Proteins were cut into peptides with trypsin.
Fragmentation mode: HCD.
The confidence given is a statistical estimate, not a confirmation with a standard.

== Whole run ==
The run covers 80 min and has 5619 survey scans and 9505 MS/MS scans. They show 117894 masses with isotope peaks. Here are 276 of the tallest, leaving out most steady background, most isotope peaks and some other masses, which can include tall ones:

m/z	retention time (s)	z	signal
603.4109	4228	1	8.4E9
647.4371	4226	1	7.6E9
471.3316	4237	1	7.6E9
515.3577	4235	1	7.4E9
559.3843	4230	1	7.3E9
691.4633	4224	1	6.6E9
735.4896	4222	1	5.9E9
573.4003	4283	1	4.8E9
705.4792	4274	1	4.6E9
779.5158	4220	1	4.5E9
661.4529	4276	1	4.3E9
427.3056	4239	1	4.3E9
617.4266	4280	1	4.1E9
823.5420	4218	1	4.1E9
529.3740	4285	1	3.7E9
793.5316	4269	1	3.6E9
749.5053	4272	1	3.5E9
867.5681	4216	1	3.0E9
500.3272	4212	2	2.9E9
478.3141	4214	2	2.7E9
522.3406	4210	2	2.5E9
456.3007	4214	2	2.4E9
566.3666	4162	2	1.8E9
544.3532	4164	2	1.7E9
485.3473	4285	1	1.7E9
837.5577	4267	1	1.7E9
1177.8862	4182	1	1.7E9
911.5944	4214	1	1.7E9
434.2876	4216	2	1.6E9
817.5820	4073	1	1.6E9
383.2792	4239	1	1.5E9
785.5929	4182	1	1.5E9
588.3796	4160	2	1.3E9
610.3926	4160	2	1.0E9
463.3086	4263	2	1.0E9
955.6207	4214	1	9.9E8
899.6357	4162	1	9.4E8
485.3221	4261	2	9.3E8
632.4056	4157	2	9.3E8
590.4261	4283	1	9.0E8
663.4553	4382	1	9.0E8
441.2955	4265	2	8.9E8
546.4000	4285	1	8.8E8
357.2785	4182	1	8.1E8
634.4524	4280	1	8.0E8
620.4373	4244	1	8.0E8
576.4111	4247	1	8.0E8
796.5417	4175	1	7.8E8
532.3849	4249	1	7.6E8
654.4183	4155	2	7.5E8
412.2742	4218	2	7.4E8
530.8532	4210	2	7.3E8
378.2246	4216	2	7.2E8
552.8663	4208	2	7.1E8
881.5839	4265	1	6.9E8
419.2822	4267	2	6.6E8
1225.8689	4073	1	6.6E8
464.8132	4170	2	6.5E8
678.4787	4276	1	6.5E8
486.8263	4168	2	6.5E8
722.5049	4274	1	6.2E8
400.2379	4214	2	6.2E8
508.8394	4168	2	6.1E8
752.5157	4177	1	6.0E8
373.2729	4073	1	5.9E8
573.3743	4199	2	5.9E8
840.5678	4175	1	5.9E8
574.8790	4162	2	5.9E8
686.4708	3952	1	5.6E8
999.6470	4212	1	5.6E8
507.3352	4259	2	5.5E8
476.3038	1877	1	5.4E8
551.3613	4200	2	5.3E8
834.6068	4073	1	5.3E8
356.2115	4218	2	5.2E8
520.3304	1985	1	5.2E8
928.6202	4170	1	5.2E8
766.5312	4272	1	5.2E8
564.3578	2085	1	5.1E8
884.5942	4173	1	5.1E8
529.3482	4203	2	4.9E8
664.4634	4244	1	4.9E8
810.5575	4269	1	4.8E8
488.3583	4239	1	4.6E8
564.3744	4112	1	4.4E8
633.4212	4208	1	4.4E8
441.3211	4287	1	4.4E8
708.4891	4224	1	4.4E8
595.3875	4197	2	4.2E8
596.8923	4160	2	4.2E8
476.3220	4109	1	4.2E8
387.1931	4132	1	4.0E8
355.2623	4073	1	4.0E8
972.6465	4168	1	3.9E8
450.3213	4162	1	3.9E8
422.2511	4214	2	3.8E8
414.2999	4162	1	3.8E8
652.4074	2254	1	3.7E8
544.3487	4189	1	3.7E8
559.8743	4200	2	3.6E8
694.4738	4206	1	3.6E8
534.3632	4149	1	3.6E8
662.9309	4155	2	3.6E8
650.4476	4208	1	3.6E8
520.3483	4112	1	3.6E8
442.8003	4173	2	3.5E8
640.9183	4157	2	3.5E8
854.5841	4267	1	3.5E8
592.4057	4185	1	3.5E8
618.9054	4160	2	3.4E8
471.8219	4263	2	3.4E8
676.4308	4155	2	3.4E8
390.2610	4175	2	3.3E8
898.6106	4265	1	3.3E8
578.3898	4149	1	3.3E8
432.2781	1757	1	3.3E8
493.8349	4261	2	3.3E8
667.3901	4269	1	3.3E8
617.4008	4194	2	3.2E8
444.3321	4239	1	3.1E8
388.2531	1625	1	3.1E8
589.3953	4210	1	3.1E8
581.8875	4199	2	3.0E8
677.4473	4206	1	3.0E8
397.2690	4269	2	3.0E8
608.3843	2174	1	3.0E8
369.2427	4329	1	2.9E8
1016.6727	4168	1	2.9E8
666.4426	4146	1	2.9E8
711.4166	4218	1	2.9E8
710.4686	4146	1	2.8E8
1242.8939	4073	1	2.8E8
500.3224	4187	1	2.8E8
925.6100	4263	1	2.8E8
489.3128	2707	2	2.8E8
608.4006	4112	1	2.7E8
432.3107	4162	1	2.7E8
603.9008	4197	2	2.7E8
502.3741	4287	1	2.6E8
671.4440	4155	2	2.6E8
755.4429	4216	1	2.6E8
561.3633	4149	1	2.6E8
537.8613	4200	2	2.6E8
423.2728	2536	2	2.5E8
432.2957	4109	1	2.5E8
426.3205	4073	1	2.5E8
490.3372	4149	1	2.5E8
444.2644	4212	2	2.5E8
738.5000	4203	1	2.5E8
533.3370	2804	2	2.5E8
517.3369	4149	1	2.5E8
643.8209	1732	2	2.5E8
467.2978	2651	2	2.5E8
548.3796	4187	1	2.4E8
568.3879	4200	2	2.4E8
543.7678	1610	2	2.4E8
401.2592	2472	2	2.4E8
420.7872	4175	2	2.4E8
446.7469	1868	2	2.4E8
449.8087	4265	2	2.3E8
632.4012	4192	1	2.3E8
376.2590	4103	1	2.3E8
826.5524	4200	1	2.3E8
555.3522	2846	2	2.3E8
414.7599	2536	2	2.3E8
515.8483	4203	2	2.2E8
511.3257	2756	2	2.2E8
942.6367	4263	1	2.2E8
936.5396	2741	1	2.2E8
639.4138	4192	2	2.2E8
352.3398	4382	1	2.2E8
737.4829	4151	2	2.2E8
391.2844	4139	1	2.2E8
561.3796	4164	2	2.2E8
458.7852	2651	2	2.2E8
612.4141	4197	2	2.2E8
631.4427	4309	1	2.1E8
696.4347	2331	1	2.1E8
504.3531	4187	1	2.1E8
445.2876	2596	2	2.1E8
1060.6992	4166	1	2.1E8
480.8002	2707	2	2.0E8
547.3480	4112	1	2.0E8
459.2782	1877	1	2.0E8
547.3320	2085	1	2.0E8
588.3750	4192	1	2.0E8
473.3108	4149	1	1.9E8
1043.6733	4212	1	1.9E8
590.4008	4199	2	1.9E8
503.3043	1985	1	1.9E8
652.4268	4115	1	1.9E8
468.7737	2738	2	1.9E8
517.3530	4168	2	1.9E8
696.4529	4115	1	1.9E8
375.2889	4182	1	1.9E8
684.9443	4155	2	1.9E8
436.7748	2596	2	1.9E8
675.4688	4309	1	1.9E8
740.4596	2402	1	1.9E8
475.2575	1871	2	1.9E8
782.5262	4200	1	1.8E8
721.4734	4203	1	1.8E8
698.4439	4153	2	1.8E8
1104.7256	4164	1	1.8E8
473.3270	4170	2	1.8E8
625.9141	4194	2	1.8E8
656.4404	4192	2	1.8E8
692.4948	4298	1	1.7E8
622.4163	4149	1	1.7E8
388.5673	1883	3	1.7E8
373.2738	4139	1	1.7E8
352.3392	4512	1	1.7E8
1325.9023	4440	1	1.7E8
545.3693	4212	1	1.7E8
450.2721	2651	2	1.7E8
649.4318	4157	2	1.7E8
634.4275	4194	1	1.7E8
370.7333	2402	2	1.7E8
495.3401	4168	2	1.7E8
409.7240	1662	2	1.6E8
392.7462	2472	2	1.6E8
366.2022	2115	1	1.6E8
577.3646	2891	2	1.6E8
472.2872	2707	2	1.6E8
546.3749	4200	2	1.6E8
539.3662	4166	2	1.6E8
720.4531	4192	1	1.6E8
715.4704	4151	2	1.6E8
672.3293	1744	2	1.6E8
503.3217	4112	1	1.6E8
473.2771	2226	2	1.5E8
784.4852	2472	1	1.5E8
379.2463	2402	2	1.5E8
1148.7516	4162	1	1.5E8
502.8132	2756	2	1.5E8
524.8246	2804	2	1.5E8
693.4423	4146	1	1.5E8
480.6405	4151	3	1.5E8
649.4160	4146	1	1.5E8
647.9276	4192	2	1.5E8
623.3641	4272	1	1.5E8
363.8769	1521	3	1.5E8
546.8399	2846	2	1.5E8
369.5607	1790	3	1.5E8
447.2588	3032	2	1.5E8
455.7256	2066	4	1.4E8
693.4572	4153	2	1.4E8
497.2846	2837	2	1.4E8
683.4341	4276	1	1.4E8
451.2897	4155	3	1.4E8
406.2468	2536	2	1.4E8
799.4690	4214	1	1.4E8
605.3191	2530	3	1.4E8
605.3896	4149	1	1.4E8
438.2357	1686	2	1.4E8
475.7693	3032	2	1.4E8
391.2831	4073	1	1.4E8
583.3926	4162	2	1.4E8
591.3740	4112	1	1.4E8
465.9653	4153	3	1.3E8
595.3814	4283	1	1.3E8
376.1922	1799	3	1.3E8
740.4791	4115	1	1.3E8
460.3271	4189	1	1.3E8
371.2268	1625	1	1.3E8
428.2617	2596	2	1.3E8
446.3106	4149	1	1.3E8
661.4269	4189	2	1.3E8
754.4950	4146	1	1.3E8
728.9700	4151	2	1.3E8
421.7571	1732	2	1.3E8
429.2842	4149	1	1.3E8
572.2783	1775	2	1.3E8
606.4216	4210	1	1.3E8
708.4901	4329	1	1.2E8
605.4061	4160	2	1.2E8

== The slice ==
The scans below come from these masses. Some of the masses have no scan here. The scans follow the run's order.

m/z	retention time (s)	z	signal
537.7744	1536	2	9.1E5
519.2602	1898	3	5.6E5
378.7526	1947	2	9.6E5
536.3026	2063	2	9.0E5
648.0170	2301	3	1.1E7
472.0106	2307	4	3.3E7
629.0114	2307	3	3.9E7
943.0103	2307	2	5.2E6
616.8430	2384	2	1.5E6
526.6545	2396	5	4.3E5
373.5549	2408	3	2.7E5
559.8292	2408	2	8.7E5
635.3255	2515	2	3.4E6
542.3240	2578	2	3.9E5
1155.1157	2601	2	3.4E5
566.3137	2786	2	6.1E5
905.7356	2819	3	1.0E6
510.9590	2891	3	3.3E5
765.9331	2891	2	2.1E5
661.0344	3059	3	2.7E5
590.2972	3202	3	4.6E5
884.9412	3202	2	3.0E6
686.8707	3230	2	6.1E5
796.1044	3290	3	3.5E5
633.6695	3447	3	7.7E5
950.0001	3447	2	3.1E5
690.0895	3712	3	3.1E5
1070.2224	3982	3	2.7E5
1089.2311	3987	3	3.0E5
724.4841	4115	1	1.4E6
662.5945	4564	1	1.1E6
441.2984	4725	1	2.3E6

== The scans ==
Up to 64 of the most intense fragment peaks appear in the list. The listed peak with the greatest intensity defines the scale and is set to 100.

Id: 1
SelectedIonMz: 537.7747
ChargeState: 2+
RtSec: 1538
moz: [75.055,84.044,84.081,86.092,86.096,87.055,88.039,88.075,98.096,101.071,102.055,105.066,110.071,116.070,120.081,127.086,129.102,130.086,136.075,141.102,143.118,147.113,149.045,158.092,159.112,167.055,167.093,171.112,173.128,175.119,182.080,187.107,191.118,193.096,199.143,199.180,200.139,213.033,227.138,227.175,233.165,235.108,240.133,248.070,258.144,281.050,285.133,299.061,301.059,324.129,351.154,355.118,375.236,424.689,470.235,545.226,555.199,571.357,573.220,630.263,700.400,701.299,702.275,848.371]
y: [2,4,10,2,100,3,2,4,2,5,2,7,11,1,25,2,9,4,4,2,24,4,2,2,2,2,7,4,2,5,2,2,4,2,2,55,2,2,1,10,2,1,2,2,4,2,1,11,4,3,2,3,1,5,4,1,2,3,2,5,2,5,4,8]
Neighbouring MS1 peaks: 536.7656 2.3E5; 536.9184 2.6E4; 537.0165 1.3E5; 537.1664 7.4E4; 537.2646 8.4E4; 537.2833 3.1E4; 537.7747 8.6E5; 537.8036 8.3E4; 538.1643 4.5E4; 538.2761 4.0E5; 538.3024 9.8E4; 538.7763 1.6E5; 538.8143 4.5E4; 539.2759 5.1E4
Leading candidate: LIFAC[Carbamidomethyl]H[Carbamidomethyl]EK (75%); alternatively anything else (25%)
Interpreted peaks: E-H2O immonium (84.044); K-NH3 immonium (84.081); L/I immonium (86.096); E immonium (102.055); H immonium (110.071); F immonium (120.081); y(1)-H2O (129.102); y(1)-NH3 (130.086); y(1) (147.113); a(2) (199.180); b(2) (227.175); y(2)-H2O (258.144); int H[Carbamidomethyl]E (324.129); y(5)++ (351.154); int C[Carbamidomethyl]H[Carbamidomethyl] (355.118); y(6)++ (424.689); y(3) (470.235); int AC[Carbamidomethyl]H[Carbamidomethyl]E (555.199); int FAC[Carbamidomethyl]H[Carbamidomethyl] (573.220); y(4) (630.263); y(5) (701.299); y(6) (848.371)

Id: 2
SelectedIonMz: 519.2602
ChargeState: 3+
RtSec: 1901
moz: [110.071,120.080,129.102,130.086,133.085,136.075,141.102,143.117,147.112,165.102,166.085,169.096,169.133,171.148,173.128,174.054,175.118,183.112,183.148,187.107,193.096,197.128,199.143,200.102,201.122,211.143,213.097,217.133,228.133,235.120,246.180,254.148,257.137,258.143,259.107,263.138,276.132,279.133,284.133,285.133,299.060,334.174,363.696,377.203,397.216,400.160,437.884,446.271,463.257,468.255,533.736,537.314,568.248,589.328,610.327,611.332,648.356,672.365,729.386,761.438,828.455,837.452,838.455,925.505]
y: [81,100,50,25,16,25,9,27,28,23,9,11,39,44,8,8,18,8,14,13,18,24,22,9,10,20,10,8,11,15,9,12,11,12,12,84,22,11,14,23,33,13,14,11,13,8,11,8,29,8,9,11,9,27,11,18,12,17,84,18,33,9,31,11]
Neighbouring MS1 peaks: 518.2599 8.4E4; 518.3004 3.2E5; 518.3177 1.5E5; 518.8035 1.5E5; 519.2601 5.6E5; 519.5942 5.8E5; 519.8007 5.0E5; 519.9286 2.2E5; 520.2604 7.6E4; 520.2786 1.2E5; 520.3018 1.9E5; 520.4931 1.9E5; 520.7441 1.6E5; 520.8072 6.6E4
Leading candidate: FPHFDVSHGSAQVK (65%); alternatively anything else (35%)
Interpreted peaks: H immonium (110.071); F immonium (120.080); y(1)-H2O (129.102); y(1)-NH3 (130.086); y(1) (147.112); a(2) (217.133); y(2) (246.180); y(5)-NH3++ (258.143); y(7)++ (363.696); int HFD (400.160); y(12)+++ (437.884); y(6) (589.328)

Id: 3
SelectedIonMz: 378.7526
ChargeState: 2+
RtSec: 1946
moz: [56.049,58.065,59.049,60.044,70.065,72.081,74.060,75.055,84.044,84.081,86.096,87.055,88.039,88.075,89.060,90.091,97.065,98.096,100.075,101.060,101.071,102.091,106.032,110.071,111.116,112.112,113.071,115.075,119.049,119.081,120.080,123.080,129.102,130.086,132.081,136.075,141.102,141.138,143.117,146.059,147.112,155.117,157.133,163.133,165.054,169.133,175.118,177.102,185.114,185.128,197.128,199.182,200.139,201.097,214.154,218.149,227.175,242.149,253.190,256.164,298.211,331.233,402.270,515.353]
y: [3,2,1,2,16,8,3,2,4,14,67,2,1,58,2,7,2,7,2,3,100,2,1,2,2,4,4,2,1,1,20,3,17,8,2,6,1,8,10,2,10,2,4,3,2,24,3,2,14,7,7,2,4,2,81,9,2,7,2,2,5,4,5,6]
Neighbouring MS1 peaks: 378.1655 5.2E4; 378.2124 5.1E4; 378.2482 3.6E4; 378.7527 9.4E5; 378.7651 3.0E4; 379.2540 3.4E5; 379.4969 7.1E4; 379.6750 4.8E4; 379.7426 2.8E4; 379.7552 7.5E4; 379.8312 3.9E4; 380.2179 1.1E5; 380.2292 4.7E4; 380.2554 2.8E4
Leading candidate: [Carbamidomethyl]-ALLALAK (75%); alternatively anything else (25%)
Interpreted peaks: K-NH3 immonium (84.081); L/I immonium (86.096); a(1) (101.071); y(1)-H2O (129.102); y(1)-NH3 (130.086); y(1) (147.112); int LA-CO (157.133); int LA (185.128); int LL-CO (199.182); y(2)-H2O (200.139); a(2) (214.154); y(2) (218.149); int LL (227.175); b(2) (242.149); int ALA (256.164); int LLA (298.211); y(3) (331.233); y(4) (402.270); y(5) (515.353)

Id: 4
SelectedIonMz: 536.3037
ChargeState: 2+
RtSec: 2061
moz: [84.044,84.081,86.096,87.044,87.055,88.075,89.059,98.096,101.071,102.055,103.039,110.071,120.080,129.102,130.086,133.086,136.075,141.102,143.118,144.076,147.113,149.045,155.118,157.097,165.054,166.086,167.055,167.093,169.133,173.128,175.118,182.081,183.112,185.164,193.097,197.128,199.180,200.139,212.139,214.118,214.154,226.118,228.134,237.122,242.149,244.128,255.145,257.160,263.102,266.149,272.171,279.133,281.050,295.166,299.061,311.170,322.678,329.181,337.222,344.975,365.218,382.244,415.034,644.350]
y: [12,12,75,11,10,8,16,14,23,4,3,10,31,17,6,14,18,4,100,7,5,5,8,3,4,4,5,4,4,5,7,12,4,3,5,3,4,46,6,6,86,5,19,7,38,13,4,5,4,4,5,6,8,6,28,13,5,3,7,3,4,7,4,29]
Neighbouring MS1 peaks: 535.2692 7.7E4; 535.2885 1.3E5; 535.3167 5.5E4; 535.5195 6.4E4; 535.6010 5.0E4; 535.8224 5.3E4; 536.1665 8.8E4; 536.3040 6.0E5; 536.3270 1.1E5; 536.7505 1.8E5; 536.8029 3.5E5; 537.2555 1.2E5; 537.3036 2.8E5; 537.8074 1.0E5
Leading candidate: [Carbamidomethyl]-LGTVPQFPR (35%); alternatively anything else (65%)
Interpreted peaks: Q-NH3 immonium (84.044); L/I immonium (86.096); Q immonium (101.071); F immonium (120.080); a(1) (143.118); y(1) (175.118); a(2) (200.139); b(2) (228.134); y(2)-NH3 (255.145); y(2) (272.171); b(3)-H2O (311.170); y(5)++ (322.678); b(3) (329.181); y(5) (644.350)

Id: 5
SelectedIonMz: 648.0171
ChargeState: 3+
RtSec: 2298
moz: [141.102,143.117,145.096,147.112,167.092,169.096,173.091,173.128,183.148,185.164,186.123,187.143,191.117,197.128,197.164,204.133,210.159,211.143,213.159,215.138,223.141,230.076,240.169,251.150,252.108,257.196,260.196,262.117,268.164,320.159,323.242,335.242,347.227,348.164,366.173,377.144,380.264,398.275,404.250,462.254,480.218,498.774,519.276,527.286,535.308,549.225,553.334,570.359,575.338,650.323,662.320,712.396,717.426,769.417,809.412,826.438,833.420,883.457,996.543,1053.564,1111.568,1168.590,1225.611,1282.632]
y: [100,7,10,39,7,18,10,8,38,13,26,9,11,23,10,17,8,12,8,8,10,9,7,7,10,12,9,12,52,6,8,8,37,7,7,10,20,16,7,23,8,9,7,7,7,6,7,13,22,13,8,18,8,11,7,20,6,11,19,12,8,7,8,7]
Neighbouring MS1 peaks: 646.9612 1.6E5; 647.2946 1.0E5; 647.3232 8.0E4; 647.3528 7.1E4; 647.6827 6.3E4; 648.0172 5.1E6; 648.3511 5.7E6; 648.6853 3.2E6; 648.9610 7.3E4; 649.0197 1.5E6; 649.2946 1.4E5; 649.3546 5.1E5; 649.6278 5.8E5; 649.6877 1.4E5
Leading candidate: unknown

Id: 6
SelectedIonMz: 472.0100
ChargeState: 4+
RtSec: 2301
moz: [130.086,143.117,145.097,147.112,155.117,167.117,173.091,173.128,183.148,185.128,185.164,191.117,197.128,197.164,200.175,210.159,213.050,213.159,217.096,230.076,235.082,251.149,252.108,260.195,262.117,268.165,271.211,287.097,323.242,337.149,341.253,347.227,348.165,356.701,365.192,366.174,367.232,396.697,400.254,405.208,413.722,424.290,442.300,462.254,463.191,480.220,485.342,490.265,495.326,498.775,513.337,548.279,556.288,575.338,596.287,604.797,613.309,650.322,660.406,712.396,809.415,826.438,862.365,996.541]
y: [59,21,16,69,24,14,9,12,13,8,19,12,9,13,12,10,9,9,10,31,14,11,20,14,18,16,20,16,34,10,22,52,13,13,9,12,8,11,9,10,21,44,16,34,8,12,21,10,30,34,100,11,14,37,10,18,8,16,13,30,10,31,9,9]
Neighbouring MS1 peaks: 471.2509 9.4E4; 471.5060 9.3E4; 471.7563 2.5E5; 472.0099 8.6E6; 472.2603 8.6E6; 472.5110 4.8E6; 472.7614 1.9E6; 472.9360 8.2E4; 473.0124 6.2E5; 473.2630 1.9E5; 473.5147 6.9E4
Leading candidate: KVITAFNDGLNHLDSLK (99%)
Interpreted peaks: y(1)-NH3 (130.086); int TA-CO (145.097); y(1) (147.112); int TA (173.091); int VI-CO (185.164); a(2) (200.175); b(2)-H2O (210.159); int VI (213.159); int ND (230.076); int HL (251.149); int NH (252.108); y(2) (260.195); int FN (262.117); int NDG (287.097); b(3)-H2O (323.242); b(3) (341.253); y(3) (347.227); y(6)++ (356.701); int LNH (365.192); int HLD (366.174); y(7)-NH3++ (405.208); y(7)++ (413.722); b(4)-H2O (424.290); b(4) (442.300); y(4) (462.254); int NHLD (480.220); a(5) (485.342); y(9)-NH3++ (490.265); b(5)-H2O (495.326); y(9)++ (498.775); b(5) (513.337); y(10)++ (556.288); y(5) (575.338); y(11)-NH3++ (604.797); y(11)++ (613.309); b(6) (660.406); y(6) (712.396); y(7)-NH3 (809.415); y(7) (826.438); y(9) (996.541)

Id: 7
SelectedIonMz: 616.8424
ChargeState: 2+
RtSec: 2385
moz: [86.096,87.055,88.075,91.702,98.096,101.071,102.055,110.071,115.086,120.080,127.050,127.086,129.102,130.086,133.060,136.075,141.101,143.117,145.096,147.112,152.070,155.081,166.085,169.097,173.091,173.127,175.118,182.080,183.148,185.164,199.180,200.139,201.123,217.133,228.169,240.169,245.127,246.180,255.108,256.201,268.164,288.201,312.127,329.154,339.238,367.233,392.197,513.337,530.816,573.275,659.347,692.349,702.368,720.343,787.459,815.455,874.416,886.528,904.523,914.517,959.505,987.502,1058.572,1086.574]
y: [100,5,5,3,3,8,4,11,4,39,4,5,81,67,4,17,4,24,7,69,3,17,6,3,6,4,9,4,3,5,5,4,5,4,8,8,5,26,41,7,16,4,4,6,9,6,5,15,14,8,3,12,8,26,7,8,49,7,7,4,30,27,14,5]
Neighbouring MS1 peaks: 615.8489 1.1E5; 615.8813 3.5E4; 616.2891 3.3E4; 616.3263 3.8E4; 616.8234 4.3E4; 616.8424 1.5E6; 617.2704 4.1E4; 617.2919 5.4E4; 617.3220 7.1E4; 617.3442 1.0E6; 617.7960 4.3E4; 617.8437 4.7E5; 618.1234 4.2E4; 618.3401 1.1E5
Leading candidate: [Carbamidomethyl]-DRPFFPGLVK (70%); alternatively D[Carbamidomethyl]RPFFPGLVK (20%)
Interpreted peaks (top candidate): L/I immonium (86.096); F immonium (120.080); int PG-CO (127.086); y(1)-H2O (129.102); y(1)-NH3 (130.086); y(1) (147.112); int PG (155.081); int PF-CO (217.133); y(2)-H2O (228.169); int PF (245.127); y(2) (246.180); int PGL (268.164); b(2)-NH3 (312.127); b(2) (329.154); int PGLV (367.233); int PFF (392.197); y(5) (513.337); y(9)++ (530.816); b(4) (573.275); int PFFPGL (659.347); a(5) (692.349); b(5) (720.343); b(7) (874.416); y(8) (904.523); a(8) (959.505); b(8) (987.502); a(9) (1058.572); b(9) (1086.574)

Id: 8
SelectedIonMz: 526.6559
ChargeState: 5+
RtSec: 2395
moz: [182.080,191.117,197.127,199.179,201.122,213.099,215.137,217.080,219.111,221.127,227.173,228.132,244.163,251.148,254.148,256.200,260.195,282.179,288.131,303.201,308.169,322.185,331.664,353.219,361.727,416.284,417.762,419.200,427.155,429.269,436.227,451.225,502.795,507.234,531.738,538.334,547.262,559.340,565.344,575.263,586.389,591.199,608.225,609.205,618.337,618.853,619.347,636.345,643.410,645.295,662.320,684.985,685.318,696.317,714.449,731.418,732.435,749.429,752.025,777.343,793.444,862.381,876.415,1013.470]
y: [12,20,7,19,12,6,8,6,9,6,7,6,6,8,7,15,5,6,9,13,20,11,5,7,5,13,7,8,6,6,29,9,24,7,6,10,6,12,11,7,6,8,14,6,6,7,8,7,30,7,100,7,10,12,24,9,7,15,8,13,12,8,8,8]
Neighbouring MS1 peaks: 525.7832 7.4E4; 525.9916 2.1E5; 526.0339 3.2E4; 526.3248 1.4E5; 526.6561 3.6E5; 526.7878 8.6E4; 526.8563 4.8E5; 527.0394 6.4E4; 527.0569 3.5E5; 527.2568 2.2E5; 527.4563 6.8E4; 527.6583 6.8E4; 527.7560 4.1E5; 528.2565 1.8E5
Leading candidate: GTFASLSELH[Carbamidomethyl]C[Carbamidomethyl]DKLHVDPENFR (20%); alternatively [Carbamidomethyl]-GTFASLSELHC[Carbamidomethyl]DKLHVDPENFR (15%); alternatively anything else (65%)
Interpreted peaks (top candidate): b(3)-H2O (288.131); y(2) (322.185); y(5)++ (331.664); y(3)-NH3 (419.200); y(3) (436.227); y(8)++ (507.234); y(4)-H2O (547.262); y(13)+++ (575.263); y(5)-NH3 (645.295); y(5) (662.320); y(16)+++ (684.985); y(16)+++ isotope (685.318); y(6) (777.343); y(7) (876.415); y(8) (1013.470)

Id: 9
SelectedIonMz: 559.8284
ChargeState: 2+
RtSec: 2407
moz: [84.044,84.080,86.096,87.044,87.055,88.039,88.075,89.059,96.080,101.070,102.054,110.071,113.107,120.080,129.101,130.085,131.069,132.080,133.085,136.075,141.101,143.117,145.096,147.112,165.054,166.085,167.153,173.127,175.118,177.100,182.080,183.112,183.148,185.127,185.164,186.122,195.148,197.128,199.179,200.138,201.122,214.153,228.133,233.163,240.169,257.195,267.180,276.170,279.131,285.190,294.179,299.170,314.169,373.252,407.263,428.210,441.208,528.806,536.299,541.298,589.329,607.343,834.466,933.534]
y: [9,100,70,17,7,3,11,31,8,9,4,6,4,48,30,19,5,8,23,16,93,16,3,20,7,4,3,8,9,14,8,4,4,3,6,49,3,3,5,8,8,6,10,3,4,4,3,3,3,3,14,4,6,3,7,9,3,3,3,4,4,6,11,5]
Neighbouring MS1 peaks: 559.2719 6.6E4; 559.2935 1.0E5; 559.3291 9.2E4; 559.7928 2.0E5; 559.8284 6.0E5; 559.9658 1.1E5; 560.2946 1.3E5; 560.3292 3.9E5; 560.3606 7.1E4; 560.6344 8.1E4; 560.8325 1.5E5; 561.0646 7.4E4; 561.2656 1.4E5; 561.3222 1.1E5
Leading candidate: [Carbamidomethyl]-KVNLAELFK (85%); alternatively K[Carbamidomethyl]VNLAELFK (5%)
Interpreted peaks (top candidate): E-H2O immonium (84.044); K-NH3 immonium (84.080); L/I immonium (86.096); N immonium (87.055); E immonium (102.054); F immonium (120.080); y(1)-H2O (129.101); y(1)-NH3 (130.085); y(1) (147.112); b(1) (186.122); a(2) (257.195); b(2)-H2O (267.180); y(2)-H2O (276.170); b(2) (285.190); y(2) (294.179); int NLA (299.170); int LAE (314.169); y(3) (407.263); int NLAE (428.210); y(4) (536.299); y(5)-H2O (589.329); y(5) (607.343); y(7) (834.466); y(8) (933.534)

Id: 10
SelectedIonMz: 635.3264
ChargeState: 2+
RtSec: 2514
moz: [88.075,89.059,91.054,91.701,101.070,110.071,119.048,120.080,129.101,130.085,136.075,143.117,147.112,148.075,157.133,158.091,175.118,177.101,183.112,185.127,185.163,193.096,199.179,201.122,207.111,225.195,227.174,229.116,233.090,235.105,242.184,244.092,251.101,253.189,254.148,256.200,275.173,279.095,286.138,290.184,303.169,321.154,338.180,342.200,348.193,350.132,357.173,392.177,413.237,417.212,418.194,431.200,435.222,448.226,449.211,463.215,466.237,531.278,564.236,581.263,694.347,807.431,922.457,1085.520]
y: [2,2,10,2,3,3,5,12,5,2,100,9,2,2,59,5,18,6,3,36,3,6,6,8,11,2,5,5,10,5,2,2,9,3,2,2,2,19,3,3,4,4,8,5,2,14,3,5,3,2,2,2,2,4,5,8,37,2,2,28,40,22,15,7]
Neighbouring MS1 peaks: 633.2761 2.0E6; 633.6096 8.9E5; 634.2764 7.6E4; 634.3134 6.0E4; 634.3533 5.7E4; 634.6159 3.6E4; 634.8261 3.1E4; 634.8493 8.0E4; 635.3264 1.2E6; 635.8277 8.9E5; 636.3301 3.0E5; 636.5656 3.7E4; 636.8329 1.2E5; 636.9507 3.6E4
Leading candidate: LAYDILDQYR (99%)
Interpreted peaks: Q immonium (101.070); Y immonium (136.075); a(2) (157.133); y(1)-NH3 (158.091); y(1) (175.118); b(2) (185.127); int IL-CO (199.179); int DI-CO (201.122); int AY-CO (207.111); int IL (227.174); int DI (229.116); int AY (235.105); int DQ (244.092); int YD-CO (251.101); int YD (279.095); y(2)-NH3 (321.154); y(2) (338.180); int DIL (342.200); b(3) (348.193); int AYD (350.132); int LDQ (357.173); int YDI (392.177); a(4) (435.222); y(3)-H2O (448.226); y(3)-NH3 (449.211); b(4) (463.215); y(3) (466.237); y(4)-NH3 (564.236); y(4) (581.263); y(5) (694.347); y(6) (807.431); y(7) (922.457); y(8) (1085.520)

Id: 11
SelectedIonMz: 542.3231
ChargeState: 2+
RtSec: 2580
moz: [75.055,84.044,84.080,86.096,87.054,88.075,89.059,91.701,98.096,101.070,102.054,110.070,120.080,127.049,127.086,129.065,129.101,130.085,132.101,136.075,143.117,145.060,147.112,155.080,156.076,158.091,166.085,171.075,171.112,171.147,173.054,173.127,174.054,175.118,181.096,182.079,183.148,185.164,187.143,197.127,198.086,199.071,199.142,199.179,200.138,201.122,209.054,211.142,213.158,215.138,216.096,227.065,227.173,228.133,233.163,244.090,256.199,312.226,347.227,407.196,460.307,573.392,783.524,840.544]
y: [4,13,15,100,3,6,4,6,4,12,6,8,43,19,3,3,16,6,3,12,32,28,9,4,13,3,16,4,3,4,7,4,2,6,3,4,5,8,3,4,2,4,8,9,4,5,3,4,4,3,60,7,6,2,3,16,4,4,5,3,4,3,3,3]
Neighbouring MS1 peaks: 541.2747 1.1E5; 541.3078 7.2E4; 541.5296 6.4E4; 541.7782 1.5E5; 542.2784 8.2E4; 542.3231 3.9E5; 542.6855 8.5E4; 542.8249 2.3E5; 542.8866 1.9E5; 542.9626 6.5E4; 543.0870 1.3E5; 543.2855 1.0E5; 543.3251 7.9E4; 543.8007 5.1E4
Leading candidate: [Carbamidomethyl]-DAGPLLISLK (70%); alternatively anything else (30%)
Interpreted peaks: K-NH3 immonium (84.080); L/I immonium (86.096); y(1)-H2O (129.101); y(1)-NH3 (130.085); a(1) (145.060); y(1) (147.112); b(1) (173.054); a(2) (216.096); b(2) (244.090); y(3) (347.227); y(4) (460.307); y(5) (573.392); y(7) (783.524); y(8) (840.544)

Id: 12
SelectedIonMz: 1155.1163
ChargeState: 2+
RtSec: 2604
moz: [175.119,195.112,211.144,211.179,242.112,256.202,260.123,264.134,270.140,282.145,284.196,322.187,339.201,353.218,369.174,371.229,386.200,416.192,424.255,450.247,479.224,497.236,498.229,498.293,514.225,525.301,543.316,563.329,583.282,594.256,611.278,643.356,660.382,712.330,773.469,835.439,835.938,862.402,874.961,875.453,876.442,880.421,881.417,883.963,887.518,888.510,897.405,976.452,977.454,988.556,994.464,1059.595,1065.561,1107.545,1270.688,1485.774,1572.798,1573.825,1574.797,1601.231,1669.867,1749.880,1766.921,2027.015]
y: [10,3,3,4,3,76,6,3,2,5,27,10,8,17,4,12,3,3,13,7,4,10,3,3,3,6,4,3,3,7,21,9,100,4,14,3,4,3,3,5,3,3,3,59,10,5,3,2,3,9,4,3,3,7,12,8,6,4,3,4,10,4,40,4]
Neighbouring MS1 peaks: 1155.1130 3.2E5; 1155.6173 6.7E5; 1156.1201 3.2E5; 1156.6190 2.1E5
Leading candidate: [Carbamidomethyl]-LLSATPPSSQNPATNIPLQFR (70%); alternatively anything else (30%)
Interpreted peaks: y(1) (175.119); int PP (195.112); int IP (211.144); int SAT-H2O (242.112); a(2) (256.202); int SAT (260.123); int PPS-H2O (264.134); int PPS (282.145); b(2) (284.196); y(2) (322.187); int PLQ (339.201); b(3)-H2O (353.218); int PPSS (369.174); b(3) (371.229); b(4)-H2O (424.255); y(3) (450.247); int PPSSQ (497.236); int PSSQN (514.225); b(5)-H2O (525.301); b(5) (543.316); y(4) (563.329); int PPSSQN (611.278); y(5)-NH3 (643.356); y(5) (660.382); y(6) (773.469); y(15)++ (835.439); y(15)++ isotope (835.938); y(16)-H2O++ (874.961); y(16)-NH3++ (875.453); y(16)++ (883.963); y(7) (887.518); y(8) (988.556); y(9) (1059.595); y(11) (1270.688); y(13) (1485.774); y(14) (1572.798); y(15) (1669.867); y(16)-NH3 (1749.880); y(16) (1766.921)

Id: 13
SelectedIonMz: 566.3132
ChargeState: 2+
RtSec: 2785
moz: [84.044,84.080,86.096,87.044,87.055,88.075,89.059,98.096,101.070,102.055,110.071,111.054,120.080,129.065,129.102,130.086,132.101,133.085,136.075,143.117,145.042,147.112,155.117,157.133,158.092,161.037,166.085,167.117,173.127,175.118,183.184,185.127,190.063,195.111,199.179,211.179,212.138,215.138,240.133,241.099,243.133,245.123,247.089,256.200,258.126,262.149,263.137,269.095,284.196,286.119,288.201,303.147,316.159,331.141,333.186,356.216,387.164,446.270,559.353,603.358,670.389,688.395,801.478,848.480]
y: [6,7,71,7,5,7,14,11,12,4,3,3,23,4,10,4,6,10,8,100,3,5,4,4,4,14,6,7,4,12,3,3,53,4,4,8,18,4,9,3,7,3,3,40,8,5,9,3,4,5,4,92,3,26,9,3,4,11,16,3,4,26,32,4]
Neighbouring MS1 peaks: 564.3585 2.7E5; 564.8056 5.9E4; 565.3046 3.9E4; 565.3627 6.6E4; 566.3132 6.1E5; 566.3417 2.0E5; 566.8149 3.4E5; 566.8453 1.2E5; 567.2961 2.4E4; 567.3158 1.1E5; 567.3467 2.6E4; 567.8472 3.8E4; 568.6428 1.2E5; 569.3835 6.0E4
Leading candidate: [Carbamidomethyl]-C[Carbamidomethyl]LIEILASR (55%); alternatively anything else (45%)
Interpreted peaks: E-H2O immonium (84.044); L/I immonium (86.096); E immonium (102.055); int LA-CO (157.133); y(1)-NH3 (158.092); y(1) (175.118); int LA (185.127); a(1) (190.063); int IE-CO (215.138); int IE (243.133); y(2)-NH3 (245.123); y(2) (262.149); a(2) (303.147); y(3)-NH3 (316.159); b(2) (331.141); y(3) (333.186); int LIE (356.216); y(4) (446.270); y(5) (559.353); y(6)-H2O (670.389); y(6) (688.395); y(7) (801.478)

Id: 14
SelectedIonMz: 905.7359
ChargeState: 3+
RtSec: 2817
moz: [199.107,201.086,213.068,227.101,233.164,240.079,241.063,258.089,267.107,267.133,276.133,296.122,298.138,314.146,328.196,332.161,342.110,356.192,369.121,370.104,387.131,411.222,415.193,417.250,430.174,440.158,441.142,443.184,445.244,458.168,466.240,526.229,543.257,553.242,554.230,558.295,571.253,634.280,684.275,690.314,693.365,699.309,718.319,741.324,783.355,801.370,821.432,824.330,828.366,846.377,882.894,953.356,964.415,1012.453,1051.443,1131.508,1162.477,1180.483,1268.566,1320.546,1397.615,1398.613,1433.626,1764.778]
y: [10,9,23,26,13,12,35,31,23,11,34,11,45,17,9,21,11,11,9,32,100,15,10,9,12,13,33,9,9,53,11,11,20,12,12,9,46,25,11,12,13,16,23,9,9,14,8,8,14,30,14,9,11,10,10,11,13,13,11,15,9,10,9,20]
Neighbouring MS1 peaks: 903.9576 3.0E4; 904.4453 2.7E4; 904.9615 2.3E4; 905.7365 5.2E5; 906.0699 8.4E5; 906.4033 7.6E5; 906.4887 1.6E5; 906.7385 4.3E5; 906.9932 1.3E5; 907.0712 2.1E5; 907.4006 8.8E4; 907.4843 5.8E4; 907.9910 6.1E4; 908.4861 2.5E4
Leading candidate: SAYEEQRVKDM[Oxidation]DLWEQQEEER isolated at M+1 (40%); alternatively MAGC[Carbamidomethyl]C[Carbamidomethyl]C[Carbamidomethyl]LSAEEKESQRISAEIER isolated at M+1 (10%); alternatively SAYEEQRVKDM[Oxidation]DLWEQ[Deamidated]QEEER (10%); alternatively anything else (40%)
Interpreted peaks (top candidate): y(3)-H2O (415.193); y(5) (690.314); b(7)-H2O (846.377)

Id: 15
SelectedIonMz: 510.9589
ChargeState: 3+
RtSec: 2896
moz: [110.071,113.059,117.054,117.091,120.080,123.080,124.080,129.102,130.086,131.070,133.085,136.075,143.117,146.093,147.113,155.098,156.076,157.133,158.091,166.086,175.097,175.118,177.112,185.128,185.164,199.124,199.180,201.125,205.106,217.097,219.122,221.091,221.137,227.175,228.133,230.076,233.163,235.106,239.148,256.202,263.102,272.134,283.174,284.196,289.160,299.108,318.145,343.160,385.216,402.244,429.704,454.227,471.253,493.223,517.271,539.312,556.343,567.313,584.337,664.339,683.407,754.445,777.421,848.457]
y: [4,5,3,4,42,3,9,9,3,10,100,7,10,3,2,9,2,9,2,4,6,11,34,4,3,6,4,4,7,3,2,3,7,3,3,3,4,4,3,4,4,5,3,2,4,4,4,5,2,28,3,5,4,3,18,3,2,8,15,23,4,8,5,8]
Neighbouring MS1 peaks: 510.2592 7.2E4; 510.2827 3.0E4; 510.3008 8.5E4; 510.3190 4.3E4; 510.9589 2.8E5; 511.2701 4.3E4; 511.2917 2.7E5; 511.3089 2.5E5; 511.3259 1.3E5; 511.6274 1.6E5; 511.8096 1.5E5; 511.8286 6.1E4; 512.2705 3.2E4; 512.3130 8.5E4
Leading candidate: KLDNLVAIFDINR (99%)
Interpreted peaks: F immonium (120.080); y(1)-NH3 (158.091); y(1) (175.118); y(2)-NH3 (272.134); int LVA (284.196); y(2) (289.160); int LDN (343.160); y(3)-NH3 (385.216); y(3) (402.244); b(4)-NH3 (454.227); b(4) (471.253); y(4) (517.271); a(5) (556.343); b(5)-NH3 (567.313); b(5) (584.337); y(5) (664.339); b(6) (683.407); b(7) (754.445); y(6) (777.421); y(7) (848.457)

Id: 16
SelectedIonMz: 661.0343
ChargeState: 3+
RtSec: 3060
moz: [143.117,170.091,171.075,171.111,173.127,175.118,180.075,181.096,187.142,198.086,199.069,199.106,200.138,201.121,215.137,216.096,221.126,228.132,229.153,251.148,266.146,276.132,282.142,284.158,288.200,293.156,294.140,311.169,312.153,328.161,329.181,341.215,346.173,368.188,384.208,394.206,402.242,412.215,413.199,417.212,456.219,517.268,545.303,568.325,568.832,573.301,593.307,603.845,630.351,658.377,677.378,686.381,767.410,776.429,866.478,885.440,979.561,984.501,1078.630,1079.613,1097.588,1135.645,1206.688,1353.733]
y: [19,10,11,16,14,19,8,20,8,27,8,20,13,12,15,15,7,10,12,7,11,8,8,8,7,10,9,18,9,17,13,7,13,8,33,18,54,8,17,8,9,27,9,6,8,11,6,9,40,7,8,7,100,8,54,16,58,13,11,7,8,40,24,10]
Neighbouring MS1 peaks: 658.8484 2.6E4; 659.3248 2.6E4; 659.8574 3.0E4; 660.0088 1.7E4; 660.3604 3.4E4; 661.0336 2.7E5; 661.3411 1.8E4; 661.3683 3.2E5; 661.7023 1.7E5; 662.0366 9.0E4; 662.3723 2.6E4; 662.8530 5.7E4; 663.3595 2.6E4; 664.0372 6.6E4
Leading candidate: QSLTPTFAGVLVHIDNLR (99%)
Interpreted peaks: int TP-CO (171.111); int SL-CO (173.127); y(1) (175.118); int TP-H2O (181.096); int LT-CO (187.142); b(2)-H2O (198.086); b(2)-NH3 (199.069); int TP (199.106); int NL-CO (200.138); int SL (201.121); int LT (215.137); b(2) (216.096); int NL (228.132); int HI (251.148); int FAG (276.132); y(2) (288.200); b(3)-H2O (311.169); b(3)-NH3 (312.153); int PTF-H2O (328.161); b(3) (329.181); int AGVL (341.215); int PTF (346.173); y(6)++ (384.208); y(3) (402.242); b(4)-H2O (412.215); b(4)-NH3 (413.199); int PTFA (417.212); y(4) (517.268); y(10)++ (568.325); y(10)++ isotope (568.832); int PTFAGV (573.301); y(11)++ (603.845); y(5) (630.351); y(12)++ (677.378); y(6) (767.410); y(14)++ (776.429); y(7) (866.478); b(9)-H2O (885.440); y(8) (979.561); b(10)-H2O (984.501); y(9) (1078.630); b(11)-H2O (1097.588); y(10) (1135.645); y(11) (1206.688)

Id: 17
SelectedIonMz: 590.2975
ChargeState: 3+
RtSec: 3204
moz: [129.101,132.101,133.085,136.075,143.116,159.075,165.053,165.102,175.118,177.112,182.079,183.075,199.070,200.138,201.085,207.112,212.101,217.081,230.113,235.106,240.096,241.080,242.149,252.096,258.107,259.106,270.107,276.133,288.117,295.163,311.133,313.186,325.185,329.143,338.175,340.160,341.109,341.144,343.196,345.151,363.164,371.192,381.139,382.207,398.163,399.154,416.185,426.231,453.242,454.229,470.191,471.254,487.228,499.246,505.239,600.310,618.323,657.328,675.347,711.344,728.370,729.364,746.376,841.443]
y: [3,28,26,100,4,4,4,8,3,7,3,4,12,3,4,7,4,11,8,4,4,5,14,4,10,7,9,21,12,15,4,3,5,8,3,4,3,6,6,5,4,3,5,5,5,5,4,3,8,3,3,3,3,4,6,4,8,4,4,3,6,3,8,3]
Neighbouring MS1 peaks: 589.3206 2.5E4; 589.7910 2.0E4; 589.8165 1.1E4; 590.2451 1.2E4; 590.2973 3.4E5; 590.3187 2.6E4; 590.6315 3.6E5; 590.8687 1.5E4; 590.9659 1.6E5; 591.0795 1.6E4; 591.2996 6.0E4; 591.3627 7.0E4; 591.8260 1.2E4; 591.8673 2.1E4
Leading candidate: FQSAAIGALQEASEAYL (99%)
Interpreted peaks: y(1) (132.101); Y immonium (136.075); int SA (159.075); int EA-H2O (183.075); int SE-H2O (199.070); int EA (201.085); int AY-CO (207.112); int SAA-H2O (212.101); int SE (217.081); int SAA (230.113); int AY (235.106); int QE-H2O (240.096); int LQ (242.149); int QE (258.107); b(2)-NH3 (259.106); int EAS-H2O (270.107); b(2) (276.133); int EAS (288.117); y(2) (295.163); int QEA-H2O (311.133); int ALQ (313.186); int QEA (329.143); int SAAI (343.196); b(3)-H2O (345.151); b(3) (363.164); int LQE (371.192); b(4)-H2O (416.185); b(5)-H2O (487.228); b(5) (505.239); b(6)-H2O (600.310); b(6) (618.323); b(7)-H2O (657.328); b(7) (675.347); b(8)-H2O (728.370); b(8) (746.376); b(9)-H2O (841.443)

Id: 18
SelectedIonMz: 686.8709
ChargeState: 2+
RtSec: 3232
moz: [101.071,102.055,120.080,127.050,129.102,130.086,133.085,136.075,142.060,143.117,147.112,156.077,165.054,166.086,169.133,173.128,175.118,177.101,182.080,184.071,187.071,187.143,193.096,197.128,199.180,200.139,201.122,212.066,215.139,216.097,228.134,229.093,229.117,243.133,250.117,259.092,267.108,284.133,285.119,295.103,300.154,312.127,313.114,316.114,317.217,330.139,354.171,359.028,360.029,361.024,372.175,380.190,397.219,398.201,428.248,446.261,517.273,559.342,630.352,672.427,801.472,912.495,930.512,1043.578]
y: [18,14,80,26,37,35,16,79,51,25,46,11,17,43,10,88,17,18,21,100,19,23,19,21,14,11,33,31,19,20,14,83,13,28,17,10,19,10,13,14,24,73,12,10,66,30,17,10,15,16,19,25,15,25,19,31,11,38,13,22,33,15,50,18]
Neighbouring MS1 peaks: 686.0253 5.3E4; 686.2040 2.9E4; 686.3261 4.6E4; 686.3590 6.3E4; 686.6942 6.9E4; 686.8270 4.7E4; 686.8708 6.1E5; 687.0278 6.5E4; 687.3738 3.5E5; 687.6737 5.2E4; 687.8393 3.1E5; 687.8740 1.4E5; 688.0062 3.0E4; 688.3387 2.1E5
Leading candidate: [Carbamidomethyl]-GNTLEEILEGLK (60%); alternatively anything else (40%)
Interpreted peaks: E immonium (102.055); y(1)-H2O (129.102); y(1)-NH3 (130.086); y(1) (147.112); b(2)-NH3 (212.066); b(2) (229.093); int LEG (300.154); b(3)-H2O (312.127); b(3)-NH3 (313.114); y(3) (317.217); b(3) (330.139); int LEE (372.175); y(4)-H2O (428.248); y(4) (446.261); y(5) (559.342); y(6) (672.427); y(7) (801.472); y(8)-H2O (912.495); y(8) (930.512)

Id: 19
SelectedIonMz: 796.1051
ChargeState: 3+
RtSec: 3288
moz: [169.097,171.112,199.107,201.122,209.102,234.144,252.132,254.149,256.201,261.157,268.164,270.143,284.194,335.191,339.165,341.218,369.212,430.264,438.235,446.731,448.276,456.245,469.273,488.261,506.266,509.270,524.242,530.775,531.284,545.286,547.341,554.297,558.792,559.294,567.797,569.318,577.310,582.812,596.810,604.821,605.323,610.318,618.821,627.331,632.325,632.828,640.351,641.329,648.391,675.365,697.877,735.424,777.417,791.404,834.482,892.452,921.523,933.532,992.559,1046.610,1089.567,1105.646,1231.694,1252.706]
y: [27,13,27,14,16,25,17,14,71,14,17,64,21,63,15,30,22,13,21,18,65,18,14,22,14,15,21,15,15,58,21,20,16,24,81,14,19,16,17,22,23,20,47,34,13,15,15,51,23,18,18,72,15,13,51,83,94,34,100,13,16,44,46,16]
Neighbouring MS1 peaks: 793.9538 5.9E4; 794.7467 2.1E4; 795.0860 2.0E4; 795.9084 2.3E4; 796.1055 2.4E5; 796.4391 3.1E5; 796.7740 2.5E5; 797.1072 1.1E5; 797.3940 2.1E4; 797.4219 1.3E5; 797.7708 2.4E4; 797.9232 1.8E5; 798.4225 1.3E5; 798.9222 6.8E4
Leading candidate: not identified

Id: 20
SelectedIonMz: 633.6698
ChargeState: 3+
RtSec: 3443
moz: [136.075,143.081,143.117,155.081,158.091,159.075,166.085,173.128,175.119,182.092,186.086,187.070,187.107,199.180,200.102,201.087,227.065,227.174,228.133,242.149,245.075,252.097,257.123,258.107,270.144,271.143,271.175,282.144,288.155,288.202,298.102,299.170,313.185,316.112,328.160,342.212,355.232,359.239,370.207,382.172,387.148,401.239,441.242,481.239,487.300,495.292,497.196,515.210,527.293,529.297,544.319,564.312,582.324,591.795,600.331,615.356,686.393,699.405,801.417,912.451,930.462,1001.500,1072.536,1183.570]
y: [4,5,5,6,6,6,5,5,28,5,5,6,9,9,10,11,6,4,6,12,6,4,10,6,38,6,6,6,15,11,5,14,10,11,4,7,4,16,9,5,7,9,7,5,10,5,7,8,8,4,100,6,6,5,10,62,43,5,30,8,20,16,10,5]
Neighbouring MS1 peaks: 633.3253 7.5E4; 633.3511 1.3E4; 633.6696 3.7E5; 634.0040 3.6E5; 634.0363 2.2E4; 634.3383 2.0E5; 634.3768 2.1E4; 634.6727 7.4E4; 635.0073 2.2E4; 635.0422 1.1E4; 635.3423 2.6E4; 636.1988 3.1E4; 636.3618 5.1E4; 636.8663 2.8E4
Leading candidate: SSILQAVQAAEDAAGQALR (99%)
Interpreted peaks: int AA (143.081); y(1)-NH3 (158.091); int DA-CO (159.075); y(1) (175.119); int GQ (186.086); int DA (187.070); int IL-CO (199.180); int QA (200.102); int AE (201.087); int ED-H2O (227.065); int IL (227.174); int VQ (228.133); int LQ (242.149); int ED (245.075); int AGQ (257.123); int DAA (258.107); b(3)-H2O (270.144); y(2)-NH3 (271.175); b(3) (288.155); y(2) (288.202); int AED-H2O (298.102); int QAV (299.170); int LQA (313.185); int AED (316.112); int AAGQ (328.160); y(3)-NH3 (342.212); int ILQ (355.232); y(3) (359.239); int AVQA (370.207); int AAED (387.148); b(4) (401.239); y(4) (487.300); y(5)-NH3 (527.293); b(5) (529.297); y(5) (544.319); b(6)-H2O (582.324); y(12)-H2O++ (591.795); b(6) (600.331); y(6) (615.356); y(7) (686.393); b(7) (699.405); y(8) (801.417); y(9)-H2O (912.451); y(9) (930.462); y(10) (1001.500); y(11) (1072.536); y(12)-NH3 (1183.570)

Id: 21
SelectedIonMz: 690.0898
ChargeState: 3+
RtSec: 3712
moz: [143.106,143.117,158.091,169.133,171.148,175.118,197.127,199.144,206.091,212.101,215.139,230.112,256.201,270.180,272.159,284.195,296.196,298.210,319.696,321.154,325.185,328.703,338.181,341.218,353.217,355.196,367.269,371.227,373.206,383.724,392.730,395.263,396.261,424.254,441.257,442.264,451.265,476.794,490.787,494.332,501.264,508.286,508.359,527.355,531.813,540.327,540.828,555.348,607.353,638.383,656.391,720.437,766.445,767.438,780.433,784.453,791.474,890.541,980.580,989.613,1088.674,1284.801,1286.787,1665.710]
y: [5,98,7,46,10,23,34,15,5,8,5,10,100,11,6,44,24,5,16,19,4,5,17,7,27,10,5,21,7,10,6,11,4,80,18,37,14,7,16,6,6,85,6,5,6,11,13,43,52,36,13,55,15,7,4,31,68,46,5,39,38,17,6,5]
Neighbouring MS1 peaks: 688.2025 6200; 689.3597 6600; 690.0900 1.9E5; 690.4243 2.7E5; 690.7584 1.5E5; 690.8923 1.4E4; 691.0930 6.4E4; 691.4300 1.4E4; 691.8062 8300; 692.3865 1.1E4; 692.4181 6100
Leading candidate: [Carbamidomethyl]-ILSAITQPVVVVAIVGLYR (70%); alternatively anything else (30%)
Interpreted peaks: a(1) (143.117); y(1)-NH3 (158.091); int PV-CO (169.133); int VV-CO (171.148); y(1) (175.118); int PV (197.127); int VV (199.144); int TQ-H2O (212.101); int IT (215.139); int TQ (230.112); a(2) (256.201); int VVA (270.180); int LSA (272.159); b(2) (284.195); int PVV (296.196); int VVV (298.210); y(2)-NH3 (321.154); int QPV (325.185); y(2) (338.181); int AIVG (341.218); b(3)-H2O (353.217); b(3) (371.227); int SAIT (373.206); int PVVV (395.263); b(4)-H2O (424.254); b(4) (442.264); y(3) (451.265); int PVVVV (494.332); y(4) (508.286); a(5) (527.355); b(5) (555.348); y(5) (607.353); b(6)-H2O (638.383); b(6) (656.391); y(6) (720.437); b(7)-H2O (766.445); b(7) (784.453); y(7) (791.474); y(8) (890.541); b(9) (980.580); y(9) (989.613); y(10) (1088.674); y(12) (1284.801)

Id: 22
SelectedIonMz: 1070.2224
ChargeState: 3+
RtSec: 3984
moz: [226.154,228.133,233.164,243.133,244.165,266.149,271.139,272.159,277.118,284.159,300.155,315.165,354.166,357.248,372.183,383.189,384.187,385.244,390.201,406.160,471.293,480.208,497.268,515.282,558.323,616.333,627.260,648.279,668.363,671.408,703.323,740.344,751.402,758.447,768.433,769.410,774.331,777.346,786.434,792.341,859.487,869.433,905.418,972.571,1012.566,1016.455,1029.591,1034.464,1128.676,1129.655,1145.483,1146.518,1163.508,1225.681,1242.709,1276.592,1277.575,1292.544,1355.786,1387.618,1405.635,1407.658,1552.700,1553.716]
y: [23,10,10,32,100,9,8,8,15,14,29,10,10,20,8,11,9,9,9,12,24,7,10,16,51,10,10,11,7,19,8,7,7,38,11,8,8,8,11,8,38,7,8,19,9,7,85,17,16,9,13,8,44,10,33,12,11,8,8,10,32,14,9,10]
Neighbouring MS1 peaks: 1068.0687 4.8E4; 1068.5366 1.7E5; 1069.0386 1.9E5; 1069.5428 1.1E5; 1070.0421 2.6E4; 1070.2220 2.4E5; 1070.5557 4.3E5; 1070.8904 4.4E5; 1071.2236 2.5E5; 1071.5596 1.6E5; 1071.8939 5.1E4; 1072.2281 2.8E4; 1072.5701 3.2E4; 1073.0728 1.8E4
Leading candidate: IEGLTDEFEELEFLSTINVGLTSISNLPK (99%)
Interpreted peaks: y(2)-H2O (226.154); int IN (228.133); b(2) (243.133); y(2) (244.165); int NVG (271.139); a(3) (272.159); int EF (277.118); b(3) (300.155); int ISN (315.165); y(3) (357.248); int LEF (390.201); int EFE (406.160); y(4) (471.293); y(5) (558.323); y(6) (671.408); b(7)-H2O (740.344); y(8) (859.487); b(8) (905.418); y(9) (972.571); y(10)-NH3 (1012.566); b(9)-H2O (1016.455); y(10) (1029.591); b(9) (1034.464); b(10) (1163.508); y(12)-NH3 (1225.681); y(12) (1242.709); b(11) (1276.592); y(13) (1355.786); b(12)-H2O (1387.618); b(12) (1405.635); b(13) (1552.700); b(13) isotope (1553.716)

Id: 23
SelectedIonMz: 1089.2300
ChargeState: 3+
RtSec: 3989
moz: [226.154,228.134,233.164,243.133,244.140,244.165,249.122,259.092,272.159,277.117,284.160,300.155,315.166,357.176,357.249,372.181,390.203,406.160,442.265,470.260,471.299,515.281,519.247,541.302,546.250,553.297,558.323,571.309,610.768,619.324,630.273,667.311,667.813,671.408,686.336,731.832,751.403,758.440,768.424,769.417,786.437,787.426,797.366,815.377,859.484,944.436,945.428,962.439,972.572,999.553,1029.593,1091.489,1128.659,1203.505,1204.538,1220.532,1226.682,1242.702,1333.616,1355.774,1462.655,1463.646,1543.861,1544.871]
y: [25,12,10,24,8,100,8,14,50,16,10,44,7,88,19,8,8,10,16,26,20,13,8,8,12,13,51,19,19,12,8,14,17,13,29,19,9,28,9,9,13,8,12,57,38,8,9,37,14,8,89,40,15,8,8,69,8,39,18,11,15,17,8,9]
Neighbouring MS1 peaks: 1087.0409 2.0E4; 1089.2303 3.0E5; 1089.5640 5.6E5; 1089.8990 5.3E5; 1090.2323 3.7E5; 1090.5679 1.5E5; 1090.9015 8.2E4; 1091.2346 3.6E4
Against scan 22, the neutral mass is about 57.02 Da heavier. Recurring here: scan 22's y(3), y(5), y(6), y(8), y(9), y(10), y(12) and y(13). Shifted by that mass: that scan's b(2) to 300.155, b(3) to 357.176, b(8) to 962.439, b(9) to 1091.489, b(10) to 1220.532.
Leading candidate: [Carbamidomethyl]-IEGLTDEFEELEFLSTINVGLTSISNLPK (70%); alternatively anything else (30%)
Interpreted peaks: y(2)-H2O (226.154); int IN (228.134); int EL (243.133); y(2) (244.165); int EF-CO (249.122); int EE (259.092); a(2) (272.159); int EF (277.117); b(2) (300.155); int ISN (315.166); b(3) (357.176); y(3) (357.249); int LEF (390.203); int EFE (406.160); a(4) (442.265); b(4) (470.260); int FEEL (519.247); y(5)-NH3 (541.302); b(5)-H2O (553.297); y(5) (558.323); b(5) (571.309); y(6) (671.408); b(6) (686.336); y(7) (758.440); b(7)-H2O (797.366); b(7) (815.377); y(8) (859.484); b(8)-H2O (944.436); b(8) (962.439); y(9) (972.572); y(10) (1029.593); b(9) (1091.489); y(11) (1128.659); b(10) (1220.532); y(12) (1242.702); b(11) (1333.616); y(13) (1355.774); b(12) (1462.655); y(15) (1543.861); y(15) isotope (1544.871)

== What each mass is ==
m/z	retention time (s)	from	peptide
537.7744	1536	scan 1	LIFAC[Carbamidomethyl]H[Carbamidomethyl]EK (uncertain)
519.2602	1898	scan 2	FPHFDVSHGSAQVK (uncertain)
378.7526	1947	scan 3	[Carbamidomethyl]-ALLALAK (uncertain)
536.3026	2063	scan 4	[Carbamidomethyl]-LGTVPQFPR (only a guess)
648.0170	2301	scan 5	not assigned
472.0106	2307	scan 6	KVITAFNDGLNHLDSLK
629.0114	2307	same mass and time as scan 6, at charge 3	KVITAFNDGLNHLDSLK
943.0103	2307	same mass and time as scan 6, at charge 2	KVITAFNDGLNHLDSLK
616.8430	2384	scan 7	[Carbamidomethyl]-DRPFFPGLVK (site uncertain)
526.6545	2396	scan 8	GTFASLSELH[Carbamidomethyl]C[Carbamidomethyl]DKLHVDPENFR (only a guess)
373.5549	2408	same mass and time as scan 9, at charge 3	[Carbamidomethyl]-KVNLAELFK (site uncertain)
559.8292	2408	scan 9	[Carbamidomethyl]-KVNLAELFK (site uncertain)
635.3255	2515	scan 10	LAYDILDQYR
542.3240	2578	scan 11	[Carbamidomethyl]-DAGPLLISLK (uncertain)
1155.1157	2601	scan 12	[Carbamidomethyl]-LLSATPPSSQNPATNIPLQFR (uncertain)
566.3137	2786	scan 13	[Carbamidomethyl]-C[Carbamidomethyl]LIEILASR (uncertain)
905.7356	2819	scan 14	SAYEEQRVKDM[Oxidation]DLWEQQEEER isolated at M+1 (only a guess)
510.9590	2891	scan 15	KLDNLVAIFDINR
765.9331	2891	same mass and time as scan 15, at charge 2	KLDNLVAIFDINR
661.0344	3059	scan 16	QSLTPTFAGVLVHIDNLR
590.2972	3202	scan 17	FQSAAIGALQEASEAYL
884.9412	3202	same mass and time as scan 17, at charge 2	FQSAAIGALQEASEAYL
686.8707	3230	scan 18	[Carbamidomethyl]-GNTLEEILEGLK (uncertain)
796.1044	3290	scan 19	not assigned
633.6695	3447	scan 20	SSILQAVQAAEDAAGQALR
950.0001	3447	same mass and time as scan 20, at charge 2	SSILQAVQAAEDAAGQALR
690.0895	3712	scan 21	[Carbamidomethyl]-ILSAITQPVVVVAIVGLYR (uncertain)
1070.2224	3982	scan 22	IEGLTDEFEELEFLSTINVGLTSISNLPK
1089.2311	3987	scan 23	[Carbamidomethyl]-IEGLTDEFEELEFLSTINVGLTSISNLPK (uncertain)
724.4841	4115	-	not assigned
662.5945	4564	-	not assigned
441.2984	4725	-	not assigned